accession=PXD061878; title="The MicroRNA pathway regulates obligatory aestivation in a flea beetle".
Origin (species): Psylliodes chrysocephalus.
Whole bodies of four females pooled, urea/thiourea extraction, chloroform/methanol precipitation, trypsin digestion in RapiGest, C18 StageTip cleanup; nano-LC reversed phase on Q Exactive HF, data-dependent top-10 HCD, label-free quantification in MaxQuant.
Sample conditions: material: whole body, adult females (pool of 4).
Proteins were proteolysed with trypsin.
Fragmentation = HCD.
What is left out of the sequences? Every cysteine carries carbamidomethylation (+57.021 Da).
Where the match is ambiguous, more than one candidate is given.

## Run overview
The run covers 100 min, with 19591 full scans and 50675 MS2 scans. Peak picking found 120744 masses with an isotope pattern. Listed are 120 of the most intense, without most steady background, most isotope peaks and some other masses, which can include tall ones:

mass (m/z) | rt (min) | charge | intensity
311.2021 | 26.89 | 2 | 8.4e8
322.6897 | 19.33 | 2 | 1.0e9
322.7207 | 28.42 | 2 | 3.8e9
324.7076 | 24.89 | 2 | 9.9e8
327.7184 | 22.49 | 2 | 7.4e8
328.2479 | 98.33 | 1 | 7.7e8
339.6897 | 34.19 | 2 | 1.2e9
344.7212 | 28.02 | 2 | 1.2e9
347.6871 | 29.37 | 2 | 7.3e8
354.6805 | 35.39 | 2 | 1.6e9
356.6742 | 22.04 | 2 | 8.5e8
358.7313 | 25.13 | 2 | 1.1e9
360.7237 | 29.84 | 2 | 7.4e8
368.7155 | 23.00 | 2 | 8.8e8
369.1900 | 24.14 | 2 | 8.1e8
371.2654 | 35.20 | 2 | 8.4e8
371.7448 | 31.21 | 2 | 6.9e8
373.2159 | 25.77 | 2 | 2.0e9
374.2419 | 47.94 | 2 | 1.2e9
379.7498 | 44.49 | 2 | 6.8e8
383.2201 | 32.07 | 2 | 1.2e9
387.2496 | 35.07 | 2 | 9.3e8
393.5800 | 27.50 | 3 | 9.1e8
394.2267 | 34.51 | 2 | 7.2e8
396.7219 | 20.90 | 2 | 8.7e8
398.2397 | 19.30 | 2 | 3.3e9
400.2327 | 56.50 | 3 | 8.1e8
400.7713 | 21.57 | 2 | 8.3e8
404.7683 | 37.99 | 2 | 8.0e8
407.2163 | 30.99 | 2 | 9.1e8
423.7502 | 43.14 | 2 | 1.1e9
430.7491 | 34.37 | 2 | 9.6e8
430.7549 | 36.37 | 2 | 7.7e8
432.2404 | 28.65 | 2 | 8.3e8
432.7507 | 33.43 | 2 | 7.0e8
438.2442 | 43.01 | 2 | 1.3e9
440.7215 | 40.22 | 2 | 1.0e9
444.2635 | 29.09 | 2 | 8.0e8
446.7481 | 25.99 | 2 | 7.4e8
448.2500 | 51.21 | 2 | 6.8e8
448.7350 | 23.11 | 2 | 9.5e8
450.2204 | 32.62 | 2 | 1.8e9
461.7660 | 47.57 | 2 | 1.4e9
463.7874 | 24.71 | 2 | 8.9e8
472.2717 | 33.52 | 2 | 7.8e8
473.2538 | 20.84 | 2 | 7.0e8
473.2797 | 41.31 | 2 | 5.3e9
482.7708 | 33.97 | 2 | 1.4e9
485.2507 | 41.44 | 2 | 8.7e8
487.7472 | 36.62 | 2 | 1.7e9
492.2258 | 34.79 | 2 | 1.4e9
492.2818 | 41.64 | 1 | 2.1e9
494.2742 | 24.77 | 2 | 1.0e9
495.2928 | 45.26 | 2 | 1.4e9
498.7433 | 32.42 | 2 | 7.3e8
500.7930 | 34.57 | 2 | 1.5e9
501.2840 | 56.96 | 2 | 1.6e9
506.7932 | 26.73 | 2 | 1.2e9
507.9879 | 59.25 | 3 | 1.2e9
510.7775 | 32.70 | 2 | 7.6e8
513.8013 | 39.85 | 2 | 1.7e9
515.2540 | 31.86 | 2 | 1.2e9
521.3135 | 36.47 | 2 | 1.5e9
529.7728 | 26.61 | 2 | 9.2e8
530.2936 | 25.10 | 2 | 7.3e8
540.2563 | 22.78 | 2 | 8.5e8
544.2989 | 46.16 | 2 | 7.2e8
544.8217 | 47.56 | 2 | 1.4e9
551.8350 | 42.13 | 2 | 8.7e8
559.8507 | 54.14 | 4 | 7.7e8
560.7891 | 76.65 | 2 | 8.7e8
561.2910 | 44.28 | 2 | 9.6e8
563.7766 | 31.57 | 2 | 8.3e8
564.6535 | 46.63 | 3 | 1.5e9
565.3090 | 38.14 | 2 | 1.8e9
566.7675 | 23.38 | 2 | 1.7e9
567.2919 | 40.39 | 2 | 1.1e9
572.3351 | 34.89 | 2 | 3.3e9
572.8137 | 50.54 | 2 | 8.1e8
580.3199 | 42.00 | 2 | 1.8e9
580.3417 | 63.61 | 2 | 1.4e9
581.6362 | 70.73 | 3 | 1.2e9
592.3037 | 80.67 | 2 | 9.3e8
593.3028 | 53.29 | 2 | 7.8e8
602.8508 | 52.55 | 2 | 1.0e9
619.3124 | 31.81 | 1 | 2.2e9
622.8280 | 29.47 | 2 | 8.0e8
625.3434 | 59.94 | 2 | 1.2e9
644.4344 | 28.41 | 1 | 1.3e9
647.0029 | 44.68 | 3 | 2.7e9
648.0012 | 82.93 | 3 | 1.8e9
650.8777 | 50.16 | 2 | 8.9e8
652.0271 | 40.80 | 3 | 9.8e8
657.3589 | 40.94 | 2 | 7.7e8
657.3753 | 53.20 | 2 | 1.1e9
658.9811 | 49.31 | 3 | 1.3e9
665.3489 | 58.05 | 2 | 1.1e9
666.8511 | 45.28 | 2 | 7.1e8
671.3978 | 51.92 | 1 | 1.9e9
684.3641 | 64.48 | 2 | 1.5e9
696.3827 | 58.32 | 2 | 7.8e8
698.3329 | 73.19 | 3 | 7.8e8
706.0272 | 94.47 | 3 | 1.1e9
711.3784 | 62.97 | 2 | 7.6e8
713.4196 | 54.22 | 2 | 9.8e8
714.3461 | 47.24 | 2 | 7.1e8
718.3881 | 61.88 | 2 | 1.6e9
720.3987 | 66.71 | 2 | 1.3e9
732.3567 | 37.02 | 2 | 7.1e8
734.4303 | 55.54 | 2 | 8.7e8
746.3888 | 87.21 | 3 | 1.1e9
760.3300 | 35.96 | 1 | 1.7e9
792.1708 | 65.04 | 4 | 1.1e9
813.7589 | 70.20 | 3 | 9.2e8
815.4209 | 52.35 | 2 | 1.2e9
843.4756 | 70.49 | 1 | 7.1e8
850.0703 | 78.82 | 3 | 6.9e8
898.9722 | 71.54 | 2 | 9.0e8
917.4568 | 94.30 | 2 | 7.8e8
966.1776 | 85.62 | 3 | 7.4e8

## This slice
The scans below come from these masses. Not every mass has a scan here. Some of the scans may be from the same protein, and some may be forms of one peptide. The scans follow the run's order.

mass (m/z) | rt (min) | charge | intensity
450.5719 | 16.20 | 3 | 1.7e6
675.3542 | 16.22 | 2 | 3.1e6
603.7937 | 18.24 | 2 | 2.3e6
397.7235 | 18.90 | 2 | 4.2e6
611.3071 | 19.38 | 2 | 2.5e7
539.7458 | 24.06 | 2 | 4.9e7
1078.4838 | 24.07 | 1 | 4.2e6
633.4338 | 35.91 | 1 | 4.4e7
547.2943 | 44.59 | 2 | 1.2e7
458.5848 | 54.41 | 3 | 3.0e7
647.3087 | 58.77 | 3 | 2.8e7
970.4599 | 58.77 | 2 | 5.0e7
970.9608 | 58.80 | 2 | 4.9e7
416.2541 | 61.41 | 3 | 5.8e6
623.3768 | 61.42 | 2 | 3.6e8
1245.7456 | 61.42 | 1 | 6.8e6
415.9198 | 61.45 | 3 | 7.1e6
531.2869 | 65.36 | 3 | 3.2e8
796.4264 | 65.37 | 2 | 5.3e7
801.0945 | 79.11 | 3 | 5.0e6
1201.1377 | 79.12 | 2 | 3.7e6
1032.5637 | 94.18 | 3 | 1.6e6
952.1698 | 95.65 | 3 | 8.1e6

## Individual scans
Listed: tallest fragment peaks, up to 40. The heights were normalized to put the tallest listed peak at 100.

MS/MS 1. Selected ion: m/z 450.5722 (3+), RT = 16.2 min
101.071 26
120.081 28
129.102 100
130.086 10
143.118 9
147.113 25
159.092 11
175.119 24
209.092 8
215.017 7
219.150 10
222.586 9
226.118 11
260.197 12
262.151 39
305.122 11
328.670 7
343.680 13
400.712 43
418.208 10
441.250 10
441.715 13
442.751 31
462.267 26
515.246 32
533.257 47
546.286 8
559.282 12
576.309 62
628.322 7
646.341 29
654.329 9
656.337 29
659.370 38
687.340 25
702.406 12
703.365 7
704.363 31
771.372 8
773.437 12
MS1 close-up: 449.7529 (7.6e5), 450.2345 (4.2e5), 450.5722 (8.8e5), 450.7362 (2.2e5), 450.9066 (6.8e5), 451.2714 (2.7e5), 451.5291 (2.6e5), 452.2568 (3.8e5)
What each peak is: 175.12 (y1 +R), 262.15 (y2 +S), 462.27 (y4 +SI), 576.31 (y5 +N), 704.36 (y6 +Q), 533.26 (b5), 646.34 (b6 +I), 559.28 (y5-NH3), 687.34 (y6-NH3), 343.68 (y6-H2O^2), 515.25 (b5-H2O), 101.07 (imm(Q))
Leading candidate: KSETSIQNSISR - 99%

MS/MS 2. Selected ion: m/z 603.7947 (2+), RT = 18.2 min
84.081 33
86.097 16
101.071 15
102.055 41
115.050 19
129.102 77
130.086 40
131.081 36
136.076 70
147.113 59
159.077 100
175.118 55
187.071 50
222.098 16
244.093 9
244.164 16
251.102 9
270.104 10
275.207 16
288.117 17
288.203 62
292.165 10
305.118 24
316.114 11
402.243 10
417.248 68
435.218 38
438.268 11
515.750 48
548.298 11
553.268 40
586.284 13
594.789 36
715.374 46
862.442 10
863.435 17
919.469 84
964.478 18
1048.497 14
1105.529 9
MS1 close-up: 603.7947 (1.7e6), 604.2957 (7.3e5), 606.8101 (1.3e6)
What each peak is: 147.11 (y1 +K), 275.21 (y2 +K), 438.27 (y3 +Y), 715.37 (y5 +YN), 862.44 (y6 +F), 919.47 (y7 +G), 1048.50 (y8 +E), 1105.53 (y9 +G), 553.27 (y9^2), 159.08 (b2 +TG), 288.12 (b3 +E), 129.10 (y1-H2O), 130.09 (y1-NH3), 515.75 (y8-H2O^2), 270.10 (b3-H2O), 131.08 (a2), 594.79 (precursor-H2O^2), 187.07 (internal-GE), 244.09 (internal-GEG), 292.17 (internal-YK), 84.08 (imm(K-NH3)), 102.06 (imm(E)), 136.08 (imm(Y))
Leading candidate: TGEGFYNYKK - 99%

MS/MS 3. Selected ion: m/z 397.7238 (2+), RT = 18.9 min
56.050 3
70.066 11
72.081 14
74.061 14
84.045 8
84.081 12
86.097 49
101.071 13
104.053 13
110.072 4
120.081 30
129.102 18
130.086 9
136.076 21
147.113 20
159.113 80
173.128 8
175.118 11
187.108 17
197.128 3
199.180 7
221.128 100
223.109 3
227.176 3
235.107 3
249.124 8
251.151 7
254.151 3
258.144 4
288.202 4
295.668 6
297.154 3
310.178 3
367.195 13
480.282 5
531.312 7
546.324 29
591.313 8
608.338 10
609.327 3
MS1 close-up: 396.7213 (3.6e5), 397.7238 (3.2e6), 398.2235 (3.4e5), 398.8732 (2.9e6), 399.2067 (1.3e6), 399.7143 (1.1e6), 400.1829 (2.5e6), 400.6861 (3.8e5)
What each peak is: 147.11 (y1 +K), 310.18 (y2 +Y), 367.20 (y3 +G), 480.28 (y4 +I), 608.34 (y5 +Q), 187.11 (b2 +SV), 129.10 (y1-H2O), 130.09 (y1-NH3), 591.31 (y5-NH3), 297.15 (b3-H2O), 159.11 (a2), 72.08 (imm(V)), 84.05 (imm(Q-NH3)), 84.08 (imm(K-NH3)), 86.10 (imm(L/I)), 101.07 (imm(Q)), 136.08 (imm(Y))
Leading candidate: SVQIGYK - 99%

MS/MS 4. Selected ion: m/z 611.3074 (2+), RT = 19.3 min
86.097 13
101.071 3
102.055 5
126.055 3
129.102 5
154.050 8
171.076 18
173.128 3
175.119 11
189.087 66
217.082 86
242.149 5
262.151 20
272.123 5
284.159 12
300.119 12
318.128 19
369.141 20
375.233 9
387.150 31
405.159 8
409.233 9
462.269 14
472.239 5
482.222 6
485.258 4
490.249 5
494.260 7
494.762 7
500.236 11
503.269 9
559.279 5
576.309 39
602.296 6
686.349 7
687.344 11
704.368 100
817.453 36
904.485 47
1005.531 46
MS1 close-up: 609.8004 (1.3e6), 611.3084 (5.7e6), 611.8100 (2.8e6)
Against scan 1, this peptide measures about 128.09 Da lighter. Shared peaks include that scan's y1, y2, y4, y5 and y6. Moved by the same mass: scan 1's b5 to 405.16 (b4 here).
What each peak is: 175.12 (y1 +R), 262.15 (y2 +S), 375.23 (y3 +I), 462.27 (y4 +S), 576.31 (y5 +N), 704.37 (y6 +Q), 817.45 (y7 +I), 409.23 (y7^2), 904.49 (y8 +S), 1005.53 (y9 +T), 503.27 (y9^2), 217.08 (b2 +SE), 318.13 (b3 +T), 405.16 (b4 +S), 559.28 (y5-NH3), 687.34 (y6-NH3), 494.26 (y9-H2O^2), 300.12 (b3-H2O), 387.15 (b4-H2O), 500.24 (b5-H2O), 189.09 (a2), 602.30 (precursor-H2O^2), 242.15 (internal-IQ), 86.10 (imm(L/I)), 101.07 (imm(Q)), 102.06 (imm(E)), 494.76 (y9-H2O^2 13C)
Leading candidate: SETSIQNSISR - 99%

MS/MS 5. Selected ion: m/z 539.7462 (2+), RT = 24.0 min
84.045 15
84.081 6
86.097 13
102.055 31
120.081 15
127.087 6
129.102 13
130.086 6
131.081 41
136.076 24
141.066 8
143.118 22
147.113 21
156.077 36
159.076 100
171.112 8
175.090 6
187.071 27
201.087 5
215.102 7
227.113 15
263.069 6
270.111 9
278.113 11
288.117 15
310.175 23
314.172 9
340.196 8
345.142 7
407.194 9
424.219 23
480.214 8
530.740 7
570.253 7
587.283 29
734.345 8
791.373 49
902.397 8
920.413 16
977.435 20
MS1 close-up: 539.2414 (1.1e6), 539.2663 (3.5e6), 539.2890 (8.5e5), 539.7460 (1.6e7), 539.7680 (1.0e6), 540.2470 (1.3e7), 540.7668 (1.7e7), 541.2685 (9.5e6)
Compared with scan 2, the neutral mass is about 128.10 Da lighter. The peaks in common include that scan's b2, b3 and y1. Moved by the same mass: scan 2's y3 to 310.18 (y2 here), y5 to 587.28 (y4 here), y6 to 734.35 (y5 here), y7 to 791.37 (y6 here), y8 to 920.41 (y7 here).
What each peak is: 147.11 (y1 +K), 310.18 (y2 +Y), 424.22 (y3 +N), 587.28 (y4 +Y), 734.35 (y5 +F), 791.37 (y6 +G), 920.41 (y7 +E), 977.44 (y8 +G), 159.08 (b2 +TG), 288.12 (b3 +E), 345.14 (b4 +G), 129.10 (y1-H2O), 130.09 (y1-NH3), 407.19 (y3-NH3), 570.25 (y4-NH3), 902.40 (y7-H2O), 480.21 (y8-H2O^2), 141.07 (b2-H2O), 270.11 (b3-H2O), 131.08 (a2), 530.74 (precursor-H2O^2), 187.07 (internal-GE), 278.11 (internal-YN), 84.05 (imm(E-H2O)), 84.08 (imm(K-NH3)), 102.06 (imm(E)), 120.08 (imm(F)), 136.08 (imm(Y))
Leading candidate: TGEGFYNYK - 99%

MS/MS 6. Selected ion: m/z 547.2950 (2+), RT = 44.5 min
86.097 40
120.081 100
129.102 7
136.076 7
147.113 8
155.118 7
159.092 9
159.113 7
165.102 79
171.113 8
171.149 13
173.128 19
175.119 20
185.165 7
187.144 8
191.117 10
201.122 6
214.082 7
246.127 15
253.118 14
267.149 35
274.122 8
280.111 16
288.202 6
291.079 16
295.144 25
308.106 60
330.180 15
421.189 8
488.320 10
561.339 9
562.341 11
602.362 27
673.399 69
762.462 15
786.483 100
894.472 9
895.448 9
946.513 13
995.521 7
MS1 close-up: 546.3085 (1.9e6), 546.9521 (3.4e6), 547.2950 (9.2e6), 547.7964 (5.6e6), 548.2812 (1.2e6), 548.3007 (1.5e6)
What each peak is: 175.12 (y1 +R), 288.20 (y2 +I), 488.32 (y4 +SI), 602.36 (y5 +N), 673.40 (y6 +A), 786.48 (y7 +L), 946.51 (y8 +C), 308.11 (b2 +FC), 421.19 (b3 +L), 280.11 (a2), 173.13 (internal-SI-CO), 201.12 (internal-SI), 246.13 (internal-CL-CO), 274.12 (internal-CL), 86.10 (imm(L/I)), 120.08 (imm(F))
Leading candidate: FCLANSIIR - 99%

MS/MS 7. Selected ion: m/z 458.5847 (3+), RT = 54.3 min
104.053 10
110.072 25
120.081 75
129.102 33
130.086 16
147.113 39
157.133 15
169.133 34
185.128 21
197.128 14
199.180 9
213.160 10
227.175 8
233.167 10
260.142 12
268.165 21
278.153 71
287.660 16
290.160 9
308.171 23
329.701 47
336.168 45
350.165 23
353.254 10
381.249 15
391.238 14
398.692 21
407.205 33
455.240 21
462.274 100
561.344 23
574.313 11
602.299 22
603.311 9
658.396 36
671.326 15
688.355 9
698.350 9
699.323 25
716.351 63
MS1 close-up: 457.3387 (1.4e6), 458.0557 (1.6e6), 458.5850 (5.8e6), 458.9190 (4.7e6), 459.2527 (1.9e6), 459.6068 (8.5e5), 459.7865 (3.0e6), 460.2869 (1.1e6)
What each peak is: 147.11 (y1 +K), 278.15 (y2 +M), 391.24 (y3 +I), 462.27 (y4 +A), 561.34 (y5 +V), 658.40 (y6 +P), 329.70 (y6^2), 308.17 (b3 +GLH), 455.24 (b4 +F), 716.35 (b6 +FN), 407.21 (b7^2 +P), 129.10 (y1-H2O), 130.09 (y1-NH3), 260.14 (y2-H2O), 290.16 (b3-H2O), 699.32 (b6-NH3), 350.17 (b6-NH3^2), 398.69 (b7-NH3^2), 688.36 (a6), 157.13 (internal-AI-CO), 169.13 (internal-PV-CO), 185.13 (internal-AI), 197.13 (internal-PV), 268.17 (internal-PVA), 381.25 (internal-PVAI), 104.05 (imm(M)), 110.07 (imm(H)), 120.08 (imm(F))
Leading candidate: GLHFFNPVAIMK - 99%

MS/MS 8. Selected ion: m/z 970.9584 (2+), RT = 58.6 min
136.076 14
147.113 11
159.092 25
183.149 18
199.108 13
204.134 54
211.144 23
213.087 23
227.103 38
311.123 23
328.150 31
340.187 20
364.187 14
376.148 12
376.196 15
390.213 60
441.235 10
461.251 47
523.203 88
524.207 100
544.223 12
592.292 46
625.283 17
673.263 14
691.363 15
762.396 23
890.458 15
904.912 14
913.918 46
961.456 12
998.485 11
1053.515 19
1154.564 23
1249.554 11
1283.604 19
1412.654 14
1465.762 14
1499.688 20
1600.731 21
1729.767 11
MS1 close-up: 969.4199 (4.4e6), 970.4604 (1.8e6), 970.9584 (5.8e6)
What each peak is: 147.11 (y1 +K), 204.13 (y2 +G), 390.21 (y3 +W), 461.25 (y4 +A), 592.29 (y5 +M), 691.36 (y6 +V), 762.40 (y7 +A), 890.46 (y8 +Q), 1053.52 (y9 +Y), 1154.56 (y10 +T), 1283.60 (y11 +E), 1412.65 (y12 +E), 1499.69 (y13 +S), 1600.73 (y14 +T), 1729.77 (y15 +E), 913.92 (y16^2 +P), 211.14 (b2 +IP), 340.19 (b3 +E), 441.24 (b4 +T), 1249.55 (b11), 904.91 (y16-H2O^2), 183.15 (a2), 961.46 (precursor-H2O^2), 199.11 (internal-PE-CO), 227.10 (internal-PE), 328.15 (internal-PET), 523.20 (internal-EETY), 544.22 (internal-PETSE), 673.26 (internal-PETSEE), 136.08 (imm(Y)), 159.09 (imm(W)), 524.21 (internal-EETY 13C)
Leading candidate: IPETSEETYQAVMAWGK as its M+1 isotope - 99%

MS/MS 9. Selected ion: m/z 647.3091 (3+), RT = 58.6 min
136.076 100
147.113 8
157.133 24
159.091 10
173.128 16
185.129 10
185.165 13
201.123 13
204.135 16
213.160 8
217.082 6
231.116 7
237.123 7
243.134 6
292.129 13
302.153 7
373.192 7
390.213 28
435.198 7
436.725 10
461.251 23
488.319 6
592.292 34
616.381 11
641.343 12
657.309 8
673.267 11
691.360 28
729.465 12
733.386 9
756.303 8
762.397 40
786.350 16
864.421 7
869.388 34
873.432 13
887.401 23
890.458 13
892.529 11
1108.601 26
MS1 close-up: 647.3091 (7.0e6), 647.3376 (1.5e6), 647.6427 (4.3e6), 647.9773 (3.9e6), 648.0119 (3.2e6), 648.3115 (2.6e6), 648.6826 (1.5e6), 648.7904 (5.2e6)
What each peak is: 147.11 (y1 +K), 204.14 (y2 +G), 390.21 (y3 +W), 461.25 (y4 +A), 592.29 (y5 +M), 691.36 (y6 +V), 762.40 (y7 +A), 890.46 (y8 +Q), 657.31 (b6), 786.35 (b7 +E), 887.40 (b8 +T), 373.19 (y3-NH3), 873.43 (y8-NH3), 869.39 (b8-H2O), 217.08 (internal-SE), 231.12 (internal-VM), 292.13 (internal-YQ), 302.15 (internal-AVM), 673.27 (internal-PETSEE), 136.08 (imm(Y)), 159.09 (imm(W))
Leading candidate: IPETSEETYQAVMAWGK - 99%

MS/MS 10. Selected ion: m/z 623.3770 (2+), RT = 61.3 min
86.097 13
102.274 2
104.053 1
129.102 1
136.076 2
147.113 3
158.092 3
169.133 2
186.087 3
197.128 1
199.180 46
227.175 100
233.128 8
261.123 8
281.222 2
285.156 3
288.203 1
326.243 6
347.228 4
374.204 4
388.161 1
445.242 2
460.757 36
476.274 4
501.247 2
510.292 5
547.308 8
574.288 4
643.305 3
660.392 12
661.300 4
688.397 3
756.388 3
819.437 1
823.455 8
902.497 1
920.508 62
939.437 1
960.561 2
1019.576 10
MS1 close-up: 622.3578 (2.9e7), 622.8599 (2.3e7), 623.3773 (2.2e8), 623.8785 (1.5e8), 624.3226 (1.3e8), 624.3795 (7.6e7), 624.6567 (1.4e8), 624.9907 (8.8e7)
What each peak is: 147.11 (y1 +K), 347.23 (y3 +SI), 476.27 (y4 +E), 547.31 (y5 +A), 660.39 (y6 +L), 823.46 (y7 +Y), 920.51 (y8 +P), 460.76 (y8^2), 1019.58 (y9 +V), 510.29 (y9^2), 227.18 (b2 +LL), 326.24 (b3 +V), 129.10 (y1-H2O), 902.50 (y8-H2O), 199.18 (a2), 169.13 (internal-VP-CO), 197.13 (internal-VP), 233.13 (internal-PY-CO), 261.12 (internal-PY), 445.24 (internal-PYLA), 574.29 (internal-PYLAE), 86.10 (imm(L/I)), 136.08 (imm(Y))
Leading candidate: LLVPYLAESIK - 99%
Further peaks fit a co-eluting peptide: SYHIFYQIMSGAVAGVK [z=3] - 388.16 (b3), 501.25 (b4), 688.40 (y8), 819.44 (y9), 939.44 (b7)

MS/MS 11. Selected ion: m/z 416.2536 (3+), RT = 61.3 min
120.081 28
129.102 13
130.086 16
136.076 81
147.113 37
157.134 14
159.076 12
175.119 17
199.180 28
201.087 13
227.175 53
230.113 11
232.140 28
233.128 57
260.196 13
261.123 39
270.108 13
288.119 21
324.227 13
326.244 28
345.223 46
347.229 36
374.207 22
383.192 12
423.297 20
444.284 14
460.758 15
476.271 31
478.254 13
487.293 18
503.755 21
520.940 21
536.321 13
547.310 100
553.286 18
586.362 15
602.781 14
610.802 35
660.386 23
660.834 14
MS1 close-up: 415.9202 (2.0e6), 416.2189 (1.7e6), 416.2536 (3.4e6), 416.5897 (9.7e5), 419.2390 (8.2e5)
What each peak is: 147.11 (y1 +K), 260.20 (y2 +I), 347.23 (y3 +S), 476.27 (y4 +E), 547.31 (y5 +A), 660.39 (y6 +L), 460.76 (y8^2 +PY), 227.18 (b2 +LL), 326.24 (b3 +V), 423.30 (b4 +P), 586.36 (b5 +Y), 129.10 (y1-H2O), 130.09 (y1-NH3), 199.18 (a2), 201.09 (internal-AE), 233.13 (internal-PY-CO), 261.12 (internal-PY), 270.11 (internal-AES-H2O), 288.12 (internal-AES), 374.21 (internal-PYL), 136.08 (imm(Y))
Leading candidate: LLVPYLAESIK as its M+1 isotope - 99%

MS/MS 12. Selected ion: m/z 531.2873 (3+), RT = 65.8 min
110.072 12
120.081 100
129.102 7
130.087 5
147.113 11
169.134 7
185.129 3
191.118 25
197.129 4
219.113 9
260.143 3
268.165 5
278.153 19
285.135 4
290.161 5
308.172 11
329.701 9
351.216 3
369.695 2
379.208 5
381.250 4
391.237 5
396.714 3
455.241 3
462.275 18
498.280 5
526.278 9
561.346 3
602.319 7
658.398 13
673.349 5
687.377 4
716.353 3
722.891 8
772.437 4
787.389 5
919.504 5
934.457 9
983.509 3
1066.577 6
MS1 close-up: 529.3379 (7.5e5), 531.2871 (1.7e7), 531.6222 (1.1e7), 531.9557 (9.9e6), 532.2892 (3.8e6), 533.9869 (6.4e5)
Against scan 7, the neutral mass is about 218.11 Da heavier. The peaks in common include scan 7's y1, y2, y3, y4, y5, y6 and y6^2. Shifted by that mass: that scan's b3 to 526.28 (b5 here), b4 to 673.35 (b6 here), b6 to 934.46 (b8 here).
What each peak is: 147.11 (y1 +K), 278.15 (y2 +M), 391.24 (y3 +I), 462.28 (y4 +A), 561.35 (y5 +V), 658.40 (y6 +P), 329.70 (y6^2), 772.44 (y7 +N), 919.50 (y8 +F), 1066.58 (y9 +F), 602.32 (y10^2 +H), 687.38 (y12^2 +GL), 722.89 (y13^2 +A), 219.11 (b2 +FA), 526.28 (b5 +GLH), 673.35 (b6 +F), 934.46 (b8 +FN), 129.10 (y1-H2O), 130.09 (y1-NH3), 260.14 (y2-H2O), 191.12 (a2), 498.28 (a5), 169.13 (internal-PV-CO), 185.13 (internal-AI), 197.13 (internal-PV), 268.17 (internal-PVA), 285.14 (internal-HF), 308.17 (internal-GLH), 379.21 (internal-AGLH), 381.25 (internal-PVAI), 455.24 (internal-GLHF), 110.07 (imm(H)), 120.08 (imm(F))
Leading candidate: FAGLHFFNPVAIMK - 99%

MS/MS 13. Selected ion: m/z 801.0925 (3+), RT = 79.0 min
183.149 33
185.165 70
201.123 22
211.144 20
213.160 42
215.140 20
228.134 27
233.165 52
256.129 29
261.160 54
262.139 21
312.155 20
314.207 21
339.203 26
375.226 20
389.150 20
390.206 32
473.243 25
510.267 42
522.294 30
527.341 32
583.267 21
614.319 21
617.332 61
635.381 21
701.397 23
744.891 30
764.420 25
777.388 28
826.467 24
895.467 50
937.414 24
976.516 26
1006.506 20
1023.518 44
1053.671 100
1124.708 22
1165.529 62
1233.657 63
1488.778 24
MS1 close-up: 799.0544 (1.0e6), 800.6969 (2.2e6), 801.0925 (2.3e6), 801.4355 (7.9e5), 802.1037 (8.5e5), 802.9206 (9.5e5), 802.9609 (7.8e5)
What each peak is: 262.14 (y2 +DK), 375.23 (y3 +L), 522.29 (y4 +F), 635.38 (y5 +I), 764.42 (y6 +E), 895.47 (y7 +M), 1023.52 (y8 +Q), 1233.66 (y10 +PL), 617.33 (y10^2), 1488.78 (y13 +PGT), 744.89 (y13^2), 213.16 (b2 +LV), 314.21 (b3 +T), 826.47 (b8), 185.17 (a2), 183.15 (internal-PL-CO), 201.12 (internal-VT), 211.14 (internal-PL), 228.13 (internal-LN), 233.17 (internal-IF-CO), 256.13 (internal-PGT), 261.16 (internal-IF), 339.20 (internal-PLQ), 389.15 (internal-QME), 390.21 (internal-EIF)
Leading candidate: LVTGELNVSPGTPLQMEIFLDK - 99%

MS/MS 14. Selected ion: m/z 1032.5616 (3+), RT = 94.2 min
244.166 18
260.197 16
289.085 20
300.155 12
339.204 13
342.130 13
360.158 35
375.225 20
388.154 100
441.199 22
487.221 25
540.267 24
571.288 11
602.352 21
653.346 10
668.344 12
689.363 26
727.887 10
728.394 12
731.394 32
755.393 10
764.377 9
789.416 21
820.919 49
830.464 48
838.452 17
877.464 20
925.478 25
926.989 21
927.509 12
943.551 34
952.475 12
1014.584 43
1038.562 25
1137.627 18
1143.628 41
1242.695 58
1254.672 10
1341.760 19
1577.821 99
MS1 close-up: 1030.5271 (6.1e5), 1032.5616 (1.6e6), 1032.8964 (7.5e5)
What each peak is: 260.20 (y2 +IK), 375.23 (y3 +D), 602.35 (y5 +NI), 731.39 (y6 +E), 830.46 (y7 +V), 943.55 (y8 +I), 1014.58 (y9 +A), 1143.63 (y10 +E), 1242.70 (y11 +V), 1341.76 (y12 +V), 689.36 (b6), 727.89 (b13^2), 820.92 (b15^2 +AD), 877.46 (b16^2 +L), 926.99 (b17^2 +V), 300.16 (internal-ADL), 339.20 (internal-PLQ), 728.39 (b13^2 13C)
Leading candidate: IKFNADPLQNLAEADLVVEAIVENIDIK as its M+1 isotope - 99%

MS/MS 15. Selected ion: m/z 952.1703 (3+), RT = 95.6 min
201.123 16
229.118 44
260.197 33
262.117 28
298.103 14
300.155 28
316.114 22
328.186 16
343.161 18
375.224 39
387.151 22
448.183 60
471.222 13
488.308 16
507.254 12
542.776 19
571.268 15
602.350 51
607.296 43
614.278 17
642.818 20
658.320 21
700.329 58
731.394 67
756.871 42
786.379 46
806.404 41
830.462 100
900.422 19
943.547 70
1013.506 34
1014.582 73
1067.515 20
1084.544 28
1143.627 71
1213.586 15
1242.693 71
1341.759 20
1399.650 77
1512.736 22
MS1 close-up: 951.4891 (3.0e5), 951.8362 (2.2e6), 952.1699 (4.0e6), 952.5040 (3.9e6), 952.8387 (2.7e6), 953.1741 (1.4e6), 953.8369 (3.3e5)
What each peak is: 260.20 (y2 +IK), 375.22 (y3 +D), 488.31 (y4 +I), 602.35 (y5 +N), 731.39 (y6 +E), 830.46 (y7 +V), 943.55 (y8 +I), 1014.58 (y9 +A), 1143.63 (y10 +E), 1242.69 (y11 +V), 1341.76 (y12 +V), 262.12 (b2 +FN), 448.18 (b4 +AD), 658.32 (b6 +PL), 786.38 (b7 +Q), 900.42 (b8 +N), 1013.51 (b9 +L), 1084.54 (b10 +A), 1213.59 (b11 +E), 1399.65 (b13 +AD), 1512.74 (b14 +L), 1067.52 (b10-NH3), 201.12 (internal-DL-CO), 229.12 (internal-DL), 298.10 (internal-EAD-H2O), 300.16 (internal-ADL), 316.11 (internal-EAD), 328.19 (internal-DLV), 343.16 (internal-VEN), 387.15 (internal-AEAD)
Leading candidate: FNADPLQNLAEADLVVEAIVENIDIK as its M+1 isotope - 99%

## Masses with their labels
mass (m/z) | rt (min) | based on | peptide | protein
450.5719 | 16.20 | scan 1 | KSETSIQNSISR | 3-hydroxyacyl-CoA dehydrogenase (A0A9P0CG67)
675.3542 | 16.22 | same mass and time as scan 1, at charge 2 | KSETSIQNSISR | 3-hydroxyacyl-CoA dehydrogenase (A0A9P0CG67)
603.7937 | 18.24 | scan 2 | TGEGFYNYKK | 3-hydroxyacyl-CoA dehydrogenase (A0A9P0CG67)
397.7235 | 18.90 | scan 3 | SVQIGYK | Uncharacterized protein (A0A9P0D297)
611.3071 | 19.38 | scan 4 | SETSIQNSISR | 3-hydroxyacyl-CoA dehydrogenase (A0A9P0CG67)
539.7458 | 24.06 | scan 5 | TGEGFYNYK | 3-hydroxyacyl-CoA dehydrogenase (A0A9P0CG67)
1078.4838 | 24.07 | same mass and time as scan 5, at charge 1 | TGEGFYNYK | 3-hydroxyacyl-CoA dehydrogenase (A0A9P0CG67)
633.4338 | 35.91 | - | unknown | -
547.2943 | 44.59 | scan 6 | FCLANSIIR | Uncharacterized protein (A0A9P0D297)
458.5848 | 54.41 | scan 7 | GLHFFNPVAIMK | 3-hydroxyacyl-CoA dehydrogenase (A0A9P0CG67)
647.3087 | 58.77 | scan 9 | IPETSEETYQAVMAWGK | 3-hydroxyacyl-CoA dehydrogenase (A0A9P0CG67)
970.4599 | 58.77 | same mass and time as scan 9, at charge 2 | IPETSEETYQAVMAWGK | 3-hydroxyacyl-CoA dehydrogenase (A0A9P0CG67)
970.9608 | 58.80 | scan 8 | IPETSEETYQAVMAWGK as its M+1 isotope | 3-hydroxyacyl-CoA dehydrogenase (A0A9P0CG67)
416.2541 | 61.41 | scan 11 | LLVPYLAESIK as its M+1 isotope | 3-hydroxyacyl-CoA dehydrogenase (A0A9P0CG67)
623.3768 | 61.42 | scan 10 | LLVPYLAESIK | 3-hydroxyacyl-CoA dehydrogenase (A0A9P0CG67)
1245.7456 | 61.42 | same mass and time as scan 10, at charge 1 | LLVPYLAESIK | 3-hydroxyacyl-CoA dehydrogenase (A0A9P0CG67)
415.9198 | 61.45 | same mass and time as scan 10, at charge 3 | LLVPYLAESIK | 3-hydroxyacyl-CoA dehydrogenase (A0A9P0CG67)
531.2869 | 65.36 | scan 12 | FAGLHFFNPVAIMK | 3-hydroxyacyl-CoA dehydrogenase (A0A9P0CG67)
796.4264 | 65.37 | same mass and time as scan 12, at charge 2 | FAGLHFFNPVAIMK | 3-hydroxyacyl-CoA dehydrogenase (A0A9P0CG67)
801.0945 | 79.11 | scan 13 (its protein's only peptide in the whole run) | LVTGELNVSPGTPLQMEIFLDK | ZP domain-containing protein (A0A9P0GLX8) (rests on one peptide)
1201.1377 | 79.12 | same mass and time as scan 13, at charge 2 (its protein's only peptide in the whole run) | LVTGELNVSPGTPLQMEIFLDK | ZP domain-containing protein (A0A9P0GLX8) (rests on one peptide)
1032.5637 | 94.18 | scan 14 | IKFNADPLQNLAEADLVVEAIVENIDIK as its M+1 isotope | 3-hydroxyacyl-CoA dehydrogenase (A0A9P0CG67)
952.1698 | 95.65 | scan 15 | FNADPLQNLAEADLVVEAIVENIDIK as its M+1 isotope | 3-hydroxyacyl-CoA dehydrogenase (A0A9P0CG67)

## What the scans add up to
- Scans 1, 2, 4, 5, 7, 8, 9, 10, 11, 12, 14 and 15: 10 peptides of 3-hydroxyacyl-CoA dehydrogenase (PSYICH_LOCUS1880, A0A9P0CG67). These scans cover residues 59-70, 94-121, 160-173, 180-196, 216-226 and 300-309 of its 309 residues.
- Scans 3 and 6: 2 peptides of Uncharacterized protein (PSYICH_LOCUS11277, A0A9P0D297). These scans cover residues 60-66 and 261-269 of its 344 residues.